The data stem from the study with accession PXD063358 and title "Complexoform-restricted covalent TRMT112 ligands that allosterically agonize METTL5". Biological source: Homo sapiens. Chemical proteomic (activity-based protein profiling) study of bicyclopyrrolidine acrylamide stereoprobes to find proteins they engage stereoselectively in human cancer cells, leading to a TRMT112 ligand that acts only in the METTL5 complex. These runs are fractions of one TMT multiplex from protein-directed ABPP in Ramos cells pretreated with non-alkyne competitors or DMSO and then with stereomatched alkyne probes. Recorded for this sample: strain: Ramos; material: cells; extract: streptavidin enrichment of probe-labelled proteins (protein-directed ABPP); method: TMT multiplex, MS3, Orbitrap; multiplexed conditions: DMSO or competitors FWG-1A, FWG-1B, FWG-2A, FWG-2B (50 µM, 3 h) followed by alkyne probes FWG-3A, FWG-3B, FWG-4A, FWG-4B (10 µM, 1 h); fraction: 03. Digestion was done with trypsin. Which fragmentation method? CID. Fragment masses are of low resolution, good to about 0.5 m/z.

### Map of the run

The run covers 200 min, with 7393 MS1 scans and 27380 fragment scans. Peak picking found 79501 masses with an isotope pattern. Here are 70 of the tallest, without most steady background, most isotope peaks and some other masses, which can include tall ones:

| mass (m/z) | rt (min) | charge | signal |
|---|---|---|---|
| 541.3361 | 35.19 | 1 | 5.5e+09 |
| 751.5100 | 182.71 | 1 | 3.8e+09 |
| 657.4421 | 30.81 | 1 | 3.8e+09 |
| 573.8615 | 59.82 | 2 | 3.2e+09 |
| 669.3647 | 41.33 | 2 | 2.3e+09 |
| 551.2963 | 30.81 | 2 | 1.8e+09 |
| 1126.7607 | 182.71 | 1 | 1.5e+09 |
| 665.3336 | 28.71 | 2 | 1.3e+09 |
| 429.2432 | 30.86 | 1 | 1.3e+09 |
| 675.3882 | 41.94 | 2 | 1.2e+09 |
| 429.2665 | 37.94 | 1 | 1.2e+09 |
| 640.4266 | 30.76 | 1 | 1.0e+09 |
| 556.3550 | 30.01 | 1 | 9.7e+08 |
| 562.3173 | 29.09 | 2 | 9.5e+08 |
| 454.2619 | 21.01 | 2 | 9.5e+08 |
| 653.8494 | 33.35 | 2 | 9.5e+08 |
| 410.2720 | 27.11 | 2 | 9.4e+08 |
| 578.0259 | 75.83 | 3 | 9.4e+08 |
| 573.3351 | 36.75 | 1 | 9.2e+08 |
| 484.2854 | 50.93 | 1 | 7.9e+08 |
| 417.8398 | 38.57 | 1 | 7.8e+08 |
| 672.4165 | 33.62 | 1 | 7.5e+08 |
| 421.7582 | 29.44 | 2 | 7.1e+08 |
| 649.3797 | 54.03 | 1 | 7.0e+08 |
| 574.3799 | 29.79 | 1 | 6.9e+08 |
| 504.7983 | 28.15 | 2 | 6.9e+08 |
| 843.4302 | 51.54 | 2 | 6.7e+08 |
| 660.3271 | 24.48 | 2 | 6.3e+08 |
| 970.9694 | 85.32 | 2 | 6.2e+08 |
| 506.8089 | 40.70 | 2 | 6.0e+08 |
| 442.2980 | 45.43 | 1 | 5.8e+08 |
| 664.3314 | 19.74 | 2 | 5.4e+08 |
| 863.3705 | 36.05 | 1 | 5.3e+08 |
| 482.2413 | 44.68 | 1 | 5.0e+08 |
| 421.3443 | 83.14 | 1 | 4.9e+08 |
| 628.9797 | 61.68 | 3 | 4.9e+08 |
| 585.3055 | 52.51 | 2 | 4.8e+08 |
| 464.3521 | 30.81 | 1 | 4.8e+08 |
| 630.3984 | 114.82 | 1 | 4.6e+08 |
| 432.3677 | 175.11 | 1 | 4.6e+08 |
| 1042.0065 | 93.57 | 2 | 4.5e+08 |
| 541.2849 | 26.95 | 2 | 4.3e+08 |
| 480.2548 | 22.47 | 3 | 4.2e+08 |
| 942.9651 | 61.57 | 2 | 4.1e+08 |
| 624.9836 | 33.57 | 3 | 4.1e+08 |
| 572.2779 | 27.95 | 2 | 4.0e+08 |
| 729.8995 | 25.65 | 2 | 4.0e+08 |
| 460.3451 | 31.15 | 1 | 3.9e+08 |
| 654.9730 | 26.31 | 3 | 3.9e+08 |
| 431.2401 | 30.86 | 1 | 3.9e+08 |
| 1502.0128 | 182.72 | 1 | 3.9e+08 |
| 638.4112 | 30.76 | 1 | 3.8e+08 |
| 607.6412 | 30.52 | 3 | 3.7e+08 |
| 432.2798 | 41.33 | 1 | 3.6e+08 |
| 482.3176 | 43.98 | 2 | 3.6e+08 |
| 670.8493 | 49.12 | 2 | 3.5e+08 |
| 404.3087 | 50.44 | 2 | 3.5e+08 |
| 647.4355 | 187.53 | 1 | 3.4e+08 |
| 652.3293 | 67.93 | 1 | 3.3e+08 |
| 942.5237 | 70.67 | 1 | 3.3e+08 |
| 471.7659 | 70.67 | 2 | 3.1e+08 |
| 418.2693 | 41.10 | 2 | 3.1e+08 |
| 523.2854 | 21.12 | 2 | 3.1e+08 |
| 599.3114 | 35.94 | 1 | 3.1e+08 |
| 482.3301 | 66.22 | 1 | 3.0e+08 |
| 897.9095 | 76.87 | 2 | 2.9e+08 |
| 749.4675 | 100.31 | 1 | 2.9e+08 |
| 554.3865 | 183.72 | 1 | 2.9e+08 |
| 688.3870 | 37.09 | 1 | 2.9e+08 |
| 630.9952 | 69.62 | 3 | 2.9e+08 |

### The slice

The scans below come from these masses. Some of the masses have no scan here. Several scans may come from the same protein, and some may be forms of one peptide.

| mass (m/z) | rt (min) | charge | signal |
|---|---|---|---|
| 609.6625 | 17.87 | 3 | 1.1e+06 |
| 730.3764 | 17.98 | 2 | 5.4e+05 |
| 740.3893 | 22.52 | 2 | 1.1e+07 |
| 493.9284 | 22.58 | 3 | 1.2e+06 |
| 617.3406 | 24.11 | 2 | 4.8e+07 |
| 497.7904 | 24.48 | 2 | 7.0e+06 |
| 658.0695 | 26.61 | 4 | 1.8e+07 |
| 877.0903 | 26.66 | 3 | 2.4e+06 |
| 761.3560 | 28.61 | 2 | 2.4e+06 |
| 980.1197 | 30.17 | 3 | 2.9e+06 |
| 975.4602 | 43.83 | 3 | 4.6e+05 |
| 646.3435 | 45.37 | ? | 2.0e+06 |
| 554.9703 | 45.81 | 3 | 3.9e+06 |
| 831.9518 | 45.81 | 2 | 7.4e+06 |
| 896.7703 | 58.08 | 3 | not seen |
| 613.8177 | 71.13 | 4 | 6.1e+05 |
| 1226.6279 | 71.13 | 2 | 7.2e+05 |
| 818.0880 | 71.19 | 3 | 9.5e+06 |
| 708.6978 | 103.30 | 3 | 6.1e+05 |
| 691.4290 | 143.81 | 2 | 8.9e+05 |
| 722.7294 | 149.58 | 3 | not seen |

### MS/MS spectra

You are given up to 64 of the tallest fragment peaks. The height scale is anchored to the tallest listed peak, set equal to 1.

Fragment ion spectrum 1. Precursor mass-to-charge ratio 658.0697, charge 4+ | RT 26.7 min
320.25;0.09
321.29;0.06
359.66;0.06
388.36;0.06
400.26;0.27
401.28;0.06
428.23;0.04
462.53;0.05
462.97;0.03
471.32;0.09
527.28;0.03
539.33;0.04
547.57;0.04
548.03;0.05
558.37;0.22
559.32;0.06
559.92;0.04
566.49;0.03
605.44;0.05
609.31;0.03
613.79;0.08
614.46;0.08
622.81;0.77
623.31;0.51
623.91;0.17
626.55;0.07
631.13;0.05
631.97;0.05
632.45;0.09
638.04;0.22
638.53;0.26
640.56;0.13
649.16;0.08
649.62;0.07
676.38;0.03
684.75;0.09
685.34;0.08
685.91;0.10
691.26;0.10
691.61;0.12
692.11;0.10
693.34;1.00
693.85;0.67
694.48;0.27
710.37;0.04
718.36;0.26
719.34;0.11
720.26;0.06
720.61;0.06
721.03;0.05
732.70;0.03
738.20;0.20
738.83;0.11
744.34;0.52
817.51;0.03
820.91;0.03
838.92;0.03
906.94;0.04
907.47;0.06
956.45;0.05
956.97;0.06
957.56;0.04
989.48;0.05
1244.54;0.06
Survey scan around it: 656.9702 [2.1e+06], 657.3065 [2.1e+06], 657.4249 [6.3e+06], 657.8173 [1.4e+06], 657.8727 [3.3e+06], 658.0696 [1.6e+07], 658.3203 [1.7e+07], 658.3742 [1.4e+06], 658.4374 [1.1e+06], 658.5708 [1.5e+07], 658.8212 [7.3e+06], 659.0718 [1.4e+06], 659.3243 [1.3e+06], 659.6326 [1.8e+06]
Candidate: GDHASLENEK[TMTpro]PGTGDVC[Carbamidomethyl]SAPAGR - confident
Source protein: Raftlin (RFTN1, Q14699)
Annotation: 400.26 = y4; 471.32 = y5 +A; 558.37 = y6 +S; 718.36 = y7 +C[Carbamidomethyl]; 817.51 = y8 +V; 989.48 = y10 +GD; 1244.54 = y13 +PGT; 622.81 = y13^2; 838.92 = y14^2 +K[TMTpro]; 710.37 = b7; 693.34 = b10^2 +NEK[TMTpro]; 820.91 = b13^2 +PGT; 906.94 = b15^2 +GD; 956.45 = b16^2 +V; 638.04 = b16^3; 691.61 = b17^3 +C[Carbamidomethyl]; 744.34 = b19^3 +SA; 401.28 = y4 13C; 559.32 = y6 13C; 719.34 = y7 13C

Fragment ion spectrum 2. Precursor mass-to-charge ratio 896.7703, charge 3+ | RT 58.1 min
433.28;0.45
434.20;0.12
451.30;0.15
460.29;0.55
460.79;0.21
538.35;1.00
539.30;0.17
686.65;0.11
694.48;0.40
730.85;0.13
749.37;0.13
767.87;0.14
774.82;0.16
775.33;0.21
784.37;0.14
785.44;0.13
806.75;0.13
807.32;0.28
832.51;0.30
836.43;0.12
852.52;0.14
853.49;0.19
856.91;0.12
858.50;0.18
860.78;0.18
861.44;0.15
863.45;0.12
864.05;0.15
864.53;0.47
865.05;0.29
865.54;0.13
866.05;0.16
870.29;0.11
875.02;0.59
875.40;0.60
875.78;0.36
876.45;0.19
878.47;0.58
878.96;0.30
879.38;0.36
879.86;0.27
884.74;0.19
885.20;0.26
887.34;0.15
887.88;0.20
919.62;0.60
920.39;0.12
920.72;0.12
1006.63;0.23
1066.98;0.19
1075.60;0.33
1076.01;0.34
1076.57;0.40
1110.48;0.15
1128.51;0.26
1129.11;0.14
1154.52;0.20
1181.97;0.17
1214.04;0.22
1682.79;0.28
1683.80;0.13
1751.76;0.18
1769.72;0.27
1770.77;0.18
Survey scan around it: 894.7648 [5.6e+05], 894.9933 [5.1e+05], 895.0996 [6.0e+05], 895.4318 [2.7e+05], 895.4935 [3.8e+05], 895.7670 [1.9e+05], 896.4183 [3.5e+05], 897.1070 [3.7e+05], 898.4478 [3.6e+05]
Candidate: [TMTpro]-QPSS[Phospho]PSGEGDGGELSPQGVSK[TMTpro] - leaning or [TMTpro]-QPS[Phospho]SPSGEGDGGELSPQGVSK[TMTpro] - doubtful
Source protein: Raftlin (RFTN1, Q14699)
Annotation under the best match: 451.30 = y1 +K[TMTpro]; 538.35 = y2 +S; 694.48 = y4 +GV; 919.62 = y6 +PQ; 460.29 = y6^2; 1006.63 = y7 +S; 767.87 = y13^2; 832.51 = y14^2 +E; 861.44 = y15^2 +G; 1128.51 = y20^2; 433.28 = b1 +[TMTpro]-Q; 784.37 = b4 +PSS[Phospho]; 1154.52 = b8; 1682.79 = b14; 1769.72 = b15 +S; 1076.01 = b19^2; 863.45 = b5-H2O; 1751.76 = b15-H2O; 836.43 = b15-H3PO4^2; 1066.98 = b19-H2O^2; 1110.48 = b20-H2O^2; 853.49 = a5; 864.53 = p-H3PO4^3; 434.20 = b1 13C; 539.30 = y2 13C; 1683.80 = b14 13C; 1770.77 = b15 13C

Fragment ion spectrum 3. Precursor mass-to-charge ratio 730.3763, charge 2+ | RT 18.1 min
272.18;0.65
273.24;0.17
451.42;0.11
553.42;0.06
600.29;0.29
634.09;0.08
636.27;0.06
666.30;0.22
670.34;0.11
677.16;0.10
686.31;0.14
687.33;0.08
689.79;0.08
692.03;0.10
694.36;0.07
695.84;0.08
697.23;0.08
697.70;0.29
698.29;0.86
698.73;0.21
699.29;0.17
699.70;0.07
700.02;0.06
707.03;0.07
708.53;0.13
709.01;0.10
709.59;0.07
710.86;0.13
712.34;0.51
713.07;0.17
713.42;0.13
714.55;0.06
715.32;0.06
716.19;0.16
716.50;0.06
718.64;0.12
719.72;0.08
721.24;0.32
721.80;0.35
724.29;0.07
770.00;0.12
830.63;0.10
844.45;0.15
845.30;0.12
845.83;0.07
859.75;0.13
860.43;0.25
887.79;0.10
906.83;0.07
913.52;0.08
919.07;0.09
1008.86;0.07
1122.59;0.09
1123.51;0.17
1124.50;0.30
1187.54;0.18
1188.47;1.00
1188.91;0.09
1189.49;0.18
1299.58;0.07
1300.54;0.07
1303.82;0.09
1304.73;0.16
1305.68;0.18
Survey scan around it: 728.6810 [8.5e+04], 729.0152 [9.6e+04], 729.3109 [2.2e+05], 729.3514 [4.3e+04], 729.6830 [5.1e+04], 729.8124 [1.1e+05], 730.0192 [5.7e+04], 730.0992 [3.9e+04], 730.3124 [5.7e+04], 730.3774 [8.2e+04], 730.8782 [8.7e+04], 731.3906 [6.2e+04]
Candidate: [TMTpro]-NQSPEPSSGPR - leaning
Source protein: Raftlin (RFTN1, Q14699), if the peptide is right
Annotation: 272.18 = y2 +PR; 600.29 = y6; 913.52 = y9 +SPE; 860.43 = b5; 1188.47 = b9; 712.34 = y7-NH3; 721.80 = p-H2O^2

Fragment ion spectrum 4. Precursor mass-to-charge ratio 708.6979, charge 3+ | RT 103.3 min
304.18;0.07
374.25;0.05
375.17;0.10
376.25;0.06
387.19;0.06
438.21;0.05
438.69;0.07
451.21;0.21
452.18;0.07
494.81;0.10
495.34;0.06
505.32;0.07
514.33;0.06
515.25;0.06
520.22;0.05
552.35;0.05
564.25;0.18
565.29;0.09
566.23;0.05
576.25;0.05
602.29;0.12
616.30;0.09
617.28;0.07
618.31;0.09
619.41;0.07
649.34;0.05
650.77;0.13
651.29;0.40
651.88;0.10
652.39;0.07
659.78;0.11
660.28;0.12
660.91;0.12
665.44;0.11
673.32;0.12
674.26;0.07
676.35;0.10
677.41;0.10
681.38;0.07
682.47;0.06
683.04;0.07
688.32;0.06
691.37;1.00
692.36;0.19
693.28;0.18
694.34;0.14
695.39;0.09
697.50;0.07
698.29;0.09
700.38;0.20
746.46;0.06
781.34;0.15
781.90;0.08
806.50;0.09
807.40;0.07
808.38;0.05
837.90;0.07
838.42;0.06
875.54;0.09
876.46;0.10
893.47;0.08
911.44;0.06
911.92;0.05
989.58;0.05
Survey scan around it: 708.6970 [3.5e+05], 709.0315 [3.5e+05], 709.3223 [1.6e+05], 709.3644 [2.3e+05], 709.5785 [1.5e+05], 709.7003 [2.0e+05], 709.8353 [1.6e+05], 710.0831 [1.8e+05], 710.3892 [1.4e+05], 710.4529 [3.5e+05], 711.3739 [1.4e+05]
Candidate: [TMTpro]-AEIQELDQSLELM[Oxidation]ER - confident
Source protein: HAUS augmin-like complex subunit 5 (HAUS5, O94927)
Annotation: 304.18 = y2 +ER; 451.21 = y3 +M[Oxidation]; 564.25 = y4 +L; 806.50 = y6 +LE; 893.47 = y7 +S; 505.32 = b2 +[TMTpro]-AE; 618.31 = b3 +I; 746.46 = b4 +Q; 875.54 = b5 +E; 552.35 = b7^2 +LD; 659.78 = b9^2 +QS; 676.35 = y5-NH3; 876.46 = y7-NH3; 651.29 = b9-H2O^2; 616.30 = b8^2 or y10-H2O^2; 452.18 = y3 13C; 565.29 = y4 13C

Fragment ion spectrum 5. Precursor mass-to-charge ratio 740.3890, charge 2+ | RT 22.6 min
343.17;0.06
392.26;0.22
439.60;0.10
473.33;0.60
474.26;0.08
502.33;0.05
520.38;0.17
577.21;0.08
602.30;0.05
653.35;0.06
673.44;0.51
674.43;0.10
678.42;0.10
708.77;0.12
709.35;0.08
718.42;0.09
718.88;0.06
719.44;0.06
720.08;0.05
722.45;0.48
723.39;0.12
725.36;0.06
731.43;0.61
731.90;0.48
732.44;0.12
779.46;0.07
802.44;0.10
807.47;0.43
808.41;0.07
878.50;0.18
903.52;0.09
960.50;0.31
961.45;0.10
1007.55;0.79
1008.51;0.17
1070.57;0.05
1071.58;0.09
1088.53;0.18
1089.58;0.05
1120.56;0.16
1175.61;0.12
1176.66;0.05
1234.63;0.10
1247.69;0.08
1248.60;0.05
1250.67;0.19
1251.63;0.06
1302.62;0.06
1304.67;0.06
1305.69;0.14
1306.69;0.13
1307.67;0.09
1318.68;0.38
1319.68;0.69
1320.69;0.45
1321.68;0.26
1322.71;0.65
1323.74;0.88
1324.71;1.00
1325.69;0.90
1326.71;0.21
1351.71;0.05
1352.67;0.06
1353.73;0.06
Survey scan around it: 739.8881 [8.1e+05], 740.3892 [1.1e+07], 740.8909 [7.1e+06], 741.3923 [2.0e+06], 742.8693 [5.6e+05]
Candidate: [TMTpro]-SQGTEAELNAR - confident
Source protein: Ankyrin repeat and LEM domain-containing protein 1 (ANKLE1, Q8NAG6)
Annotation: 473.33 = y4; 602.30 = y5 +E; 673.44 = y6 +A; 802.44 = y7 +E; 903.52 = y8 +T; 960.50 = y9 +G; 1088.53 = y10 +Q; 392.26 = b1 +[TMTpro]-S; 520.38 = b2 +Q; 678.42 = b4 +GT; 807.47 = b5 +E; 878.50 = b6 +A; 1007.55 = b7 +E; 1120.56 = b8 +L; 1234.63 = b9 +N; 1305.69 = b10 +A; 343.17 = y3-NH3; 1070.57 = y10-H2O; 1071.58 = y10-NH3; 502.33 = b2-H2O; 779.46 = a5; 731.43 = p-H2O^2; 474.26 = y4 13C; 674.43 = y6 13C; 808.41 = b5 13C; 961.45 = y9 13C; 1008.51 = b7 13C; 1089.58 = y10 13C; 1306.69 = b10 13C

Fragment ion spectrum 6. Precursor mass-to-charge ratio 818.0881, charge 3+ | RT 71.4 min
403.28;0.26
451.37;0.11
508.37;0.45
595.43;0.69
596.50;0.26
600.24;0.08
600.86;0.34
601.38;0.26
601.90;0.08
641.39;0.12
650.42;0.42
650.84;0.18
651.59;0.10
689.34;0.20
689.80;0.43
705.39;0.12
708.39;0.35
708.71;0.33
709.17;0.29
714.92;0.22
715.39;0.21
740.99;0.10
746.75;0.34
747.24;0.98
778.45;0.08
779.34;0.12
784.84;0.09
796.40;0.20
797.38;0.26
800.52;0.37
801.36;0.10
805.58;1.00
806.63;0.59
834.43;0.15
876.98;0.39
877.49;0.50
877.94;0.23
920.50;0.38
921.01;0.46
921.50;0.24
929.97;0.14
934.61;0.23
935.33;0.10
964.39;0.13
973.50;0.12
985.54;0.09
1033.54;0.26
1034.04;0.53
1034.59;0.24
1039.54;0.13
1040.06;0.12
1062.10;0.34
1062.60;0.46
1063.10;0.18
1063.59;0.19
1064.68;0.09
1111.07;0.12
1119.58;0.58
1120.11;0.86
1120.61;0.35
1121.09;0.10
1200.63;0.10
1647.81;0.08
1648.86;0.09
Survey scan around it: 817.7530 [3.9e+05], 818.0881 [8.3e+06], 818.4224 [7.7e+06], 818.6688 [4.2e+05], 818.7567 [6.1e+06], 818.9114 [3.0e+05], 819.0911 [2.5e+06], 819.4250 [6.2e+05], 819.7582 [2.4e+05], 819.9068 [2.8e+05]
Candidate: TLDGPESNPLEVHEEPLSGK[TMTpro] - confident
Source protein: Raftlin (RFTN1, Q14699)
Annotation: 451.37 = y1 +K[TMTpro]; 508.37 = y2 +G; 595.43 = y3 +S; 805.58 = y5 +PL; 403.28 = y5^2; 934.61 = y6 +E; 1200.63 = y8 +HE; 600.86 = y8^2; 650.42 = y9^2 +V; 714.92 = y10^2 +E; 876.98 = y13^2 +NPL; 920.50 = y14^2 +S; 1034.04 = y16^2 +PE; 689.80 = y16^3; 1062.10 = y17^2 +G; 708.71 = y17^3; 1119.58 = y18^2 +D; 746.75 = y18^3; 784.84 = y19^3 +L; 1647.81 = b15; 796.40 = b8-H2O; 797.38 = b8-NH3; 596.50 = y3 13C; 806.63 = y5 13C; 1648.86 = b15 13C

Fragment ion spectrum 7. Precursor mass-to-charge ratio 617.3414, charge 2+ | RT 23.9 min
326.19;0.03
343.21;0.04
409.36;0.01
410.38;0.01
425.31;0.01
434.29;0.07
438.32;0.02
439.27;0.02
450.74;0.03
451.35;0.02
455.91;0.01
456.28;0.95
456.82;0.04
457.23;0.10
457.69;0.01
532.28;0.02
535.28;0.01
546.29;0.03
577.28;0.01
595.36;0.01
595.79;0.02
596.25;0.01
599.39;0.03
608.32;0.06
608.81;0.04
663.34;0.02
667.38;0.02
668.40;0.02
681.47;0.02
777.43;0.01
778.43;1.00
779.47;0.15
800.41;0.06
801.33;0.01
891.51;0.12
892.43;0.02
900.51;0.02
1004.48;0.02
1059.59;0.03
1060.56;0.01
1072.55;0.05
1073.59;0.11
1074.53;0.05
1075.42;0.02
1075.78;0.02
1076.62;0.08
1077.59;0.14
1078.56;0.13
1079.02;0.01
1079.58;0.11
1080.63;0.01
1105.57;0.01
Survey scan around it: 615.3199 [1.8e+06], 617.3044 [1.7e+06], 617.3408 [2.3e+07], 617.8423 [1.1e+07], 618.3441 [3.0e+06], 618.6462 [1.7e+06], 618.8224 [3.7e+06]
Candidate: [TMTpro]-ETQDLPAR - confident
Source protein: Ankyrin repeat and LEM domain-containing protein 1 (ANKLE1, Q8NAG6)
Annotation: 343.21 = y3 +PAR; 456.28 = y4 +L; 800.41 = y7 +TQD; 434.29 = b1 +[TMTpro]-E; 778.43 = b4 +TQD; 891.51 = b5 +L; 1059.59 = b7 +PA; 326.19 = y3-NH3; 439.27 = y4-NH3; 608.32 = p-H2O^2; 779.47 = b4 13C; 801.33 = y7 13C; 892.43 = b5 13C; 1060.56 = b7 13C

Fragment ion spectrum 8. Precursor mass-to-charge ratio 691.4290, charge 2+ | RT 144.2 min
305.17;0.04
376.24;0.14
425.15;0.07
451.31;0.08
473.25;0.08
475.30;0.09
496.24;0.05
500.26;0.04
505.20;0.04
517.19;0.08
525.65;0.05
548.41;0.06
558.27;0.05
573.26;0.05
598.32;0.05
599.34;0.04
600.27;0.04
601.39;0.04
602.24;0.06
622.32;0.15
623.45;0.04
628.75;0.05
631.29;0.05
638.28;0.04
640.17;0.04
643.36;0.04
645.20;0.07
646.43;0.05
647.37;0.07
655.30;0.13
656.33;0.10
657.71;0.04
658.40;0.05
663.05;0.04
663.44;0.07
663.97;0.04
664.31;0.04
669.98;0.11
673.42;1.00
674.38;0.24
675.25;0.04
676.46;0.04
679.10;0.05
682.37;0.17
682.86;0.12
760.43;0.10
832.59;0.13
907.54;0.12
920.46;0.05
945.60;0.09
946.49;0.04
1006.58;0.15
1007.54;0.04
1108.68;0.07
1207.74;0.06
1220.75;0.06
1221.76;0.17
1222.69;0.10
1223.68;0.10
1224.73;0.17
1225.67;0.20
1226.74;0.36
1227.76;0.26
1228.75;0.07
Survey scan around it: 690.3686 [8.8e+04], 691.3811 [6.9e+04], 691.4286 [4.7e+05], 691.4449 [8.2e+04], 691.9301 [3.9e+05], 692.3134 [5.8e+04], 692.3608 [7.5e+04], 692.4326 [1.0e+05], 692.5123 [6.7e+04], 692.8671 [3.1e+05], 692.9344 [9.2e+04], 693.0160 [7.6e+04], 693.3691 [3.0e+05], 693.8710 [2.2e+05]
Candidate: [TMTpro]-AVFPLLYVR - confident
Source protein: eEF1A lysine and N-terminal methyltransferase (METTL13, Q8N6R0)
Annotation: 663.44 = y5; 760.43 = y6 +P; 907.54 = y7 +F; 1006.58 = y8 +V; 376.24 = b1 +[TMTpro]-A; 475.30 = b2 +V; 622.32 = b3 +F; 832.59 = b5 +PL; 945.60 = b6 +L; 1108.68 = b7 +Y; 1207.74 = b8 +V; 682.37 = p-H2O^2; 623.45 = b3 13C; 946.49 = b6 13C; 1007.54 = y8 13C

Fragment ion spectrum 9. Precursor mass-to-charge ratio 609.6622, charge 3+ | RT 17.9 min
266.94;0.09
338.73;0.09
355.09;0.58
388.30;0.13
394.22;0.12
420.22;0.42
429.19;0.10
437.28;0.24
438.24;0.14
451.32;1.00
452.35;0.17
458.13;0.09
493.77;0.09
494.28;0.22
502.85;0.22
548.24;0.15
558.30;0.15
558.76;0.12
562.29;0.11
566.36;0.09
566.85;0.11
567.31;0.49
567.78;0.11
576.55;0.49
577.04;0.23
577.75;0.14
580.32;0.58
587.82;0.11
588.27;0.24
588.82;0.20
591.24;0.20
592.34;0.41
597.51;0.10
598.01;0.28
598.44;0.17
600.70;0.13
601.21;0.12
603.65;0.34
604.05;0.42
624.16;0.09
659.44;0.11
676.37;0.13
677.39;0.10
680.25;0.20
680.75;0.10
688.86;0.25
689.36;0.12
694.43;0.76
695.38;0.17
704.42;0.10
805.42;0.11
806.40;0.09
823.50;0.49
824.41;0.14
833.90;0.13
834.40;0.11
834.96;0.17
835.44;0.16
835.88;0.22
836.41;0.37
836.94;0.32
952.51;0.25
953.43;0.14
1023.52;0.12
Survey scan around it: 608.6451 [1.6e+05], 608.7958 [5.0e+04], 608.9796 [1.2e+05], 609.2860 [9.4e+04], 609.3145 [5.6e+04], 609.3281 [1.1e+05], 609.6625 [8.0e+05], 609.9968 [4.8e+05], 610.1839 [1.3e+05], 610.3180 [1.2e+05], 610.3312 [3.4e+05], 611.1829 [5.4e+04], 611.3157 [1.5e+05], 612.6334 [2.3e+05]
Candidate: DK[TMTpro]QQAEENEK[TMTpro] - fairly confident
Source protein: Raftlin (RFTN1, Q14699)
Annotation: 451.32 = y1 +K[TMTpro]; 580.32 = y2 +E; 694.43 = y3 +N; 823.50 = y4 +E; 952.51 = y5 +E; 1023.52 = y6 +A; 576.55 = y7^2 +Q; 676.37 = b3 +DK[TMTpro]Q; 338.73 = b3^2; 502.85 = b6^2 +QAE; 567.31 = b7^2 +E; 688.86 = b9^2 +NE; 805.42 = y4-H2O; 558.30 = b7-H2O^2; 604.05 = p-H2O^3; 452.35 = y1 13C; 695.38 = y3 13C; 824.41 = y4 13C; 953.43 = y5 13C

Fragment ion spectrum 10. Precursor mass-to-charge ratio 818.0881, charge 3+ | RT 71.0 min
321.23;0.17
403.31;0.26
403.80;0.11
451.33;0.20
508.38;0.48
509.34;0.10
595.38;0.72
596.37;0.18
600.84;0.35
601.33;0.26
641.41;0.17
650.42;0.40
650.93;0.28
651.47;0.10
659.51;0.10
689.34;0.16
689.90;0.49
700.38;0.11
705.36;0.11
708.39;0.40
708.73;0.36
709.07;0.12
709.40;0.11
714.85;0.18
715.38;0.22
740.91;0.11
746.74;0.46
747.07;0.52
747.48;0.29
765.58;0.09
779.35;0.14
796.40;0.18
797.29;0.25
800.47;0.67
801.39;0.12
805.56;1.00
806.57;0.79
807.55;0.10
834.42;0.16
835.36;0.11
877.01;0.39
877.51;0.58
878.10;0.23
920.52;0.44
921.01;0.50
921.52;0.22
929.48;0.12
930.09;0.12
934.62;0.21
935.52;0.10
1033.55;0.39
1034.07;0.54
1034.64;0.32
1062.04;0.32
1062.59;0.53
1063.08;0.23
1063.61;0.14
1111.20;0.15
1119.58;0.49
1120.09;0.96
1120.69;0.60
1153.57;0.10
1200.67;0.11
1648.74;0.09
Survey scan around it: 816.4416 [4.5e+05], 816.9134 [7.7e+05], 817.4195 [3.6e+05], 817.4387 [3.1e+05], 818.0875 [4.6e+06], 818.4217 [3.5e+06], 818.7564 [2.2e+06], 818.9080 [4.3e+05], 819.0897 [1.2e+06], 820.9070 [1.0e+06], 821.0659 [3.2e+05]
The same precursor as scan 6 and at about the same time. Shared peaks include that scan's y10^2, y13^2, y14^2, y16^2, y17^2, y17^3, y18^2 and y18^3.
Candidate: TLDGPESNPLEVHEEPLSGK[TMTpro] - confident
Source protein: Raftlin (RFTN1, Q14699)
Annotation: 451.33 = y1 +K[TMTpro]; 508.38 = y2 +G; 595.38 = y3 +S; 708.39 = y4 +L; 805.56 = y5 +P; 403.31 = y5^2; 934.62 = y6 +E; 1063.61 = y7 +E; 1200.67 = y8 +H; 600.84 = y8^2; 650.42 = y9^2 +V; 715.38 = y10^2 +E; 877.01 = y13^2 +NPL; 920.52 = y14^2 +S; 1033.55 = y16^2 +PE; 1062.04 = y17^2 +G; 708.73 = y17^3; 1119.58 = y18^2 +D; 747.07 = y18^3; 700.38 = b7; 1153.57 = b11; 929.48 = b17^2; 796.40 = b8-H2O; 797.29 = b8-NH3; 509.34 = y2 13C; 596.37 = y3 13C; 935.52 = y6 13C

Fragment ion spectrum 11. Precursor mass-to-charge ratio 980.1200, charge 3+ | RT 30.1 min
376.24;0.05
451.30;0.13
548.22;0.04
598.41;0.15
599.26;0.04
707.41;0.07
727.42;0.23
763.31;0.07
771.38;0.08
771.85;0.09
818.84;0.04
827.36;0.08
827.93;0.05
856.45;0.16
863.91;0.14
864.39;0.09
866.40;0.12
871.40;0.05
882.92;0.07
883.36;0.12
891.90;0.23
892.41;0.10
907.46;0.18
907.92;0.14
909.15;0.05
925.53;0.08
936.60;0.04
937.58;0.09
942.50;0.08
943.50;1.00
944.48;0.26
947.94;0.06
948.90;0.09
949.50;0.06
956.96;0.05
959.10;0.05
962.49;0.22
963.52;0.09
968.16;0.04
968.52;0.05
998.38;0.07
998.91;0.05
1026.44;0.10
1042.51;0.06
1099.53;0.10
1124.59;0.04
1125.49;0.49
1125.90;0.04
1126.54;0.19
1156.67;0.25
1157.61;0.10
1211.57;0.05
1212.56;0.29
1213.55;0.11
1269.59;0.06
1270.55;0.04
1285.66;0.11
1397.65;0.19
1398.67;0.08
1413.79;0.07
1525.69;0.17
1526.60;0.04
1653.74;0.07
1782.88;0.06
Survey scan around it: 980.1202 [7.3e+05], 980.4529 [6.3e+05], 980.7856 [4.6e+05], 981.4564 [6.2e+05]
Candidate: [TMTpro]-AGDM[Oxidation]GNC[Carbamidomethyl]VSGQQQEGGVSEEM[Oxidation]K[TMTpro] - confident
Source protein: Raftlin (RFTN1, Q14699)
Annotation: 451.30 = y1 +K[TMTpro]; 598.41 = y2 +M[Oxidation]; 727.42 = y3 +E; 856.45 = y4 +E; 943.50 = y5 +S; 1099.53 = y7 +GV; 1156.67 = y8 +G; 1285.66 = y9 +E; 1413.79 = y10 +Q; 707.41 = y10^2; 771.85 = y11^2 +Q; 863.91 = y13^2 +GQ; 907.46 = y14^2 +S; 956.96 = y15^2 +V; 376.24 = b1 +[TMTpro]-A; 548.22 = b3 +GD; 866.40 = b6 +M[Oxidation]GN; 1026.44 = b7 +C[Carbamidomethyl]; 1125.49 = b8 +V; 1212.56 = b9 +S; 1269.59 = b10 +G; 1397.65 = b11 +Q; 1525.69 = b12 +Q; 763.31 = b12^2; 1653.74 = b13 +Q; 827.36 = b13^2; 1782.88 = b14 +E; 891.90 = b14^2; 948.90 = b16^2 +GG; 925.53 = y5-H2O; 947.94 = y15-H2O^2; 882.92 = b14-H2O^2; 599.26 = y2 13C; 944.48 = y5 13C; 1157.61 = y8 13C; 1213.55 = b9 13C; 1270.55 = b10 13C; 1398.67 = b11 13C; 1526.60 = b12 13C

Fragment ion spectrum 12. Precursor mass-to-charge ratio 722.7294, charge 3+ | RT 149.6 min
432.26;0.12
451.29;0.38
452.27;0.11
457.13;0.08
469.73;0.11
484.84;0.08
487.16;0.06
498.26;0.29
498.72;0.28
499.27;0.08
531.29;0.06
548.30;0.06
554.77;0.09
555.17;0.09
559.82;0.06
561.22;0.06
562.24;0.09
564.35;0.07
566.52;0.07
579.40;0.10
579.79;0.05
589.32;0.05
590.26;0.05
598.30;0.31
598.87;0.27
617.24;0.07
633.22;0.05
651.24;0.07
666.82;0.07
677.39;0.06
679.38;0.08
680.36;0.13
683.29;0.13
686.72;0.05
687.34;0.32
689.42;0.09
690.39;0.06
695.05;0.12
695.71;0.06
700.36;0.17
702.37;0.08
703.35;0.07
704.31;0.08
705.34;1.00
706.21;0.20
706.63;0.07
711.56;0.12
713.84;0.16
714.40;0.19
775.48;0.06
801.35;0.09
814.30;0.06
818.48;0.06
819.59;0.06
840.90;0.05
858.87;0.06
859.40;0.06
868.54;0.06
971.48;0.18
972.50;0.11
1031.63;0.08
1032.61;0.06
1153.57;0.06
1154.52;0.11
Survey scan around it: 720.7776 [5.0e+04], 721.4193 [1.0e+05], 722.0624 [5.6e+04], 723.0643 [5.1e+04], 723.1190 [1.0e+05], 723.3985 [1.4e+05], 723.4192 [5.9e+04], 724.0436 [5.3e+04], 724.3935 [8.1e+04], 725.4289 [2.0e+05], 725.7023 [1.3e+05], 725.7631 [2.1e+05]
Candidate: TWIEGLTGLSIGPDFQK[TMTpro] - confident
Source protein: Calponin-2 (CNN2, Q99439)
Annotation: 451.29 = y1 +K[TMTpro]; 579.40 = y2 +Q; 469.73 = y5^2 +PDF; 498.26 = y6^2 +G; 554.77 = y7^2 +I; 598.30 = y8^2 +S; 700.36 = b6; 801.35 = b7 +T; 971.48 = b9 +GL; 562.24 = y2-NH3; 1153.57 = b11-H2O; 452.27 = y1 13C; 972.50 = b9 13C

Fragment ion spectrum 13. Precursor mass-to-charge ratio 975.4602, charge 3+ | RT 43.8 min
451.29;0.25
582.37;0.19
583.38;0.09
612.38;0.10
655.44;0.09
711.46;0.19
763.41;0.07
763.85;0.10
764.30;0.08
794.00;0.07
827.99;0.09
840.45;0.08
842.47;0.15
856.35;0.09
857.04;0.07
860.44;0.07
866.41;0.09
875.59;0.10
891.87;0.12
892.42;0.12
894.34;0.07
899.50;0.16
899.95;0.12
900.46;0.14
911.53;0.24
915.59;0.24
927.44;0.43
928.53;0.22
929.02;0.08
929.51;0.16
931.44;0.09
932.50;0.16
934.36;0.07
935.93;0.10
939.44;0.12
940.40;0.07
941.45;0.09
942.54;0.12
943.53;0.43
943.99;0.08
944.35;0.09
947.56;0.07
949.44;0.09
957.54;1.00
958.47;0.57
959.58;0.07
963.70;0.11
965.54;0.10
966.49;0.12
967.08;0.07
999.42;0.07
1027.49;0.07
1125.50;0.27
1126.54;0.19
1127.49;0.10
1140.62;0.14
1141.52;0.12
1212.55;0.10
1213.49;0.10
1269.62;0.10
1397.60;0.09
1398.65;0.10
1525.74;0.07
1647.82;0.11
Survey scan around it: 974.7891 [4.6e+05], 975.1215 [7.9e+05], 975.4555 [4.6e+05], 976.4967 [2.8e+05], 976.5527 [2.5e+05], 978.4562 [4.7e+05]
Candidate: [TMTpro]-AGDM[Oxidation]GNC[Carbamidomethyl]VSGQQQEGGVSEEMK[TMTpro] isolated at M+2 - tentative or [TMTpro]-AGDM[Oxidation]GNC[Carbamidomethyl]VSGQQQ[Deamidated]EGGVSEEMK[TMTpro] isolated at M+1 - doubtful or [TMTpro]-AGDM[Oxidation]GNC[Carbamidomethyl]VSGQ[Deamidated]QQEGGVSEEMK[TMTpro] isolated at M+1 - doubtful or [TMTpro]-AGDM[Oxidation]GN[Deamidated]C[Carbamidomethyl]VSGQQQEGGVSEEMK[TMTpro] isolated at M+1 - doubtful
Source protein: Raftlin (RFTN1, Q14699)
Annotation under the best match: 451.29 = y1 +K[TMTpro]; 582.37 = y2 +M; 711.46 = y3 +E; 840.45 = y4 +E; 927.44 = y5 +S; 1140.62 = y8 +GGV; 1269.62 = y9 +E; 856.35 = y13^2; 899.50 = y14^2 +S; 866.41 = b6; 1125.50 = b8 +C[Carbamidomethyl]V; 1212.55 = b9 +S; 891.87 = b14^2; 911.53 = b15-H2O^2; 1397.60 = b11 or y10; 583.38 = y2 13C; 928.53 = y5 13C; 1126.54 = b8 13C; 1141.52 = y8 13C; 1213.49 = b9 13C

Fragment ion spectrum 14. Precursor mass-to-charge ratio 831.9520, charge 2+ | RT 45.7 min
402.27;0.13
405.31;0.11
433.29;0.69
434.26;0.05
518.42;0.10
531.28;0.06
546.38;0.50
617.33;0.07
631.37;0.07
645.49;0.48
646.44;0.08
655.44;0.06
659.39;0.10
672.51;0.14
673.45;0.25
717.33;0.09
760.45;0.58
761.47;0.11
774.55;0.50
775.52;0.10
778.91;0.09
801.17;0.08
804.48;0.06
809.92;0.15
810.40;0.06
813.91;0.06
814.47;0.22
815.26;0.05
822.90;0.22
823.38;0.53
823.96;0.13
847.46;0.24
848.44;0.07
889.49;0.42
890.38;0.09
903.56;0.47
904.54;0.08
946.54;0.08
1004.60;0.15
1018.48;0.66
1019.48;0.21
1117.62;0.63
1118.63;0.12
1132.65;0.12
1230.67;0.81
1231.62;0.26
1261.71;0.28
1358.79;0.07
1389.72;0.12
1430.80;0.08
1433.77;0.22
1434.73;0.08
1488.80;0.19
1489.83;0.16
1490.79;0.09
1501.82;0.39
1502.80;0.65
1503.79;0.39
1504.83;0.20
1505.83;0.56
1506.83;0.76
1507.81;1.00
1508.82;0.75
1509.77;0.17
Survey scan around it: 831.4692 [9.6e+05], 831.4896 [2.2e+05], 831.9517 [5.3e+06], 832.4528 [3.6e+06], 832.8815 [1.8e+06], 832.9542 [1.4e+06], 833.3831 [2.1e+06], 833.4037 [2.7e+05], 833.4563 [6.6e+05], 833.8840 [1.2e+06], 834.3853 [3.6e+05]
Candidate: [TMTpro]-QLVEETQEQVR - confident
Source protein: HAUS augmin-like complex subunit 5 (HAUS5, O94927)
Annotation: 402.27 = y3 +QVR; 531.28 = y4 +E; 659.39 = y5 +Q; 760.45 = y6 +T; 889.49 = y7 +E; 1018.48 = y8 +E; 1117.62 = y9 +V; 1230.67 = y10 +L; 433.29 = b1 +[TMTpro]-Q; 546.38 = b2 +L; 645.49 = b3 +V; 774.55 = b4 +E; 903.56 = b5 +E; 1004.60 = b6 +T; 1132.65 = b7 +Q; 1261.71 = b8 +E; 1389.72 = b9 +Q; 1488.80 = b10 +V; 405.31 = a1; 518.42 = a2; 617.33 = a3; 823.38 = p-H2O^2; 434.26 = b1 13C; 646.44 = b3 13C; 761.47 = y6 13C; 775.52 = b4 13C; 890.38 = y7 13C; 904.54 = b5 13C; 1019.48 = y8 13C; 1118.63 = y9 13C; 1231.62 = y10 13C; 1489.83 = b10 13C

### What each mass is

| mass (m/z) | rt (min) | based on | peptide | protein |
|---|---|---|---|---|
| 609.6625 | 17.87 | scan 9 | DK[TMTpro]QQAEENEK[TMTpro] | RFTN1 |
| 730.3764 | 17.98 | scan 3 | [TMTpro]-NQSPEPSSGPR (uncertain) | RFTN1, if the peptide is right |
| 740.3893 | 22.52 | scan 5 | [TMTpro]-SQGTEAELNAR | ANKLE1 |
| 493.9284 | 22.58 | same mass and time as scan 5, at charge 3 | [TMTpro]-SQGTEAELNAR | ANKLE1 |
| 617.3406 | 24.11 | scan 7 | [TMTpro]-ETQDLPAR | ANKLE1 |
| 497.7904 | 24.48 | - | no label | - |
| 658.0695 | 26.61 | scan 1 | GDHASLENEK[TMTpro]PGTGDVC[Carbamidomethyl]SAPAGR | RFTN1 |
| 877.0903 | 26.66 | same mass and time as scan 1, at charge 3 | GDHASLENEK[TMTpro]PGTGDVC[Carbamidomethyl]SAPAGR | RFTN1 |
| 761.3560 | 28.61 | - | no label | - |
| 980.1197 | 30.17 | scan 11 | [TMTpro]-AGDM[Oxidation]GNC[Carbamidomethyl]VSGQQQEGGVSEEM[Oxidation]K[TMTpro] | RFTN1 |
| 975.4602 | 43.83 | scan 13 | [TMTpro]-AGDM[Oxidation]GNC[Carbamidomethyl]VSGQQQEGGVSEEMK[TMTpro] isolated at M+2 (uncertain) | RFTN1 |
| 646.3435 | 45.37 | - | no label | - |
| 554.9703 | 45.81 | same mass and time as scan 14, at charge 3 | [TMTpro]-QLVEETQEQVR | HAUS5 |
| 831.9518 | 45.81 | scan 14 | [TMTpro]-QLVEETQEQVR | HAUS5 |
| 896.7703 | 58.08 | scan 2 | [TMTpro]-QPSS[Phospho]PSGEGDGGELSPQGVSK[TMTpro] (site uncertain) | RFTN1 |
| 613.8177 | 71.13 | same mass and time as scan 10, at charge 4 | TLDGPESNPLEVHEEPLSGK[TMTpro] | RFTN1 |
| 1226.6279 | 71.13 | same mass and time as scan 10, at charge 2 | TLDGPESNPLEVHEEPLSGK[TMTpro] | RFTN1 |
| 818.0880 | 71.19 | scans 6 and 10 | TLDGPESNPLEVHEEPLSGK[TMTpro] | RFTN1 |
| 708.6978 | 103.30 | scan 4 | [TMTpro]-AEIQELDQSLELM[Oxidation]ER | HAUS5 |
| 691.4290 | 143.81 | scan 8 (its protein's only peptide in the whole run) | [TMTpro]-AVFPLLYVR | METTL13 (rests on one peptide) |
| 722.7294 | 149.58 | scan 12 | TWIEGLTGLSIGPDFQK[TMTpro] | CNN2 |

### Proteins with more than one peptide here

- Scans 1, 2, 6, 9, 10, 11 and 13: 5 peptides of Raftlin (RFTN1, Q14699). These scans cover residues 195-217, 236-276, 470-479 and 488-509 of its 578 residues. Scan 3 may belong here too.
- Scans 4 and 14: 2 peptides of HAUS augmin-like complex subunit 5 (HAUS5, O94927). These scans cover residues 89-103 and 391-401 of its 633 residues.
- Scans 5 and 7: 2 peptides of Ankyrin repeat and LEM domain-containing protein 1 (ANKLE1, Q8NAG6). These scans cover residues 264-274 and 460-467 of its 615 residues.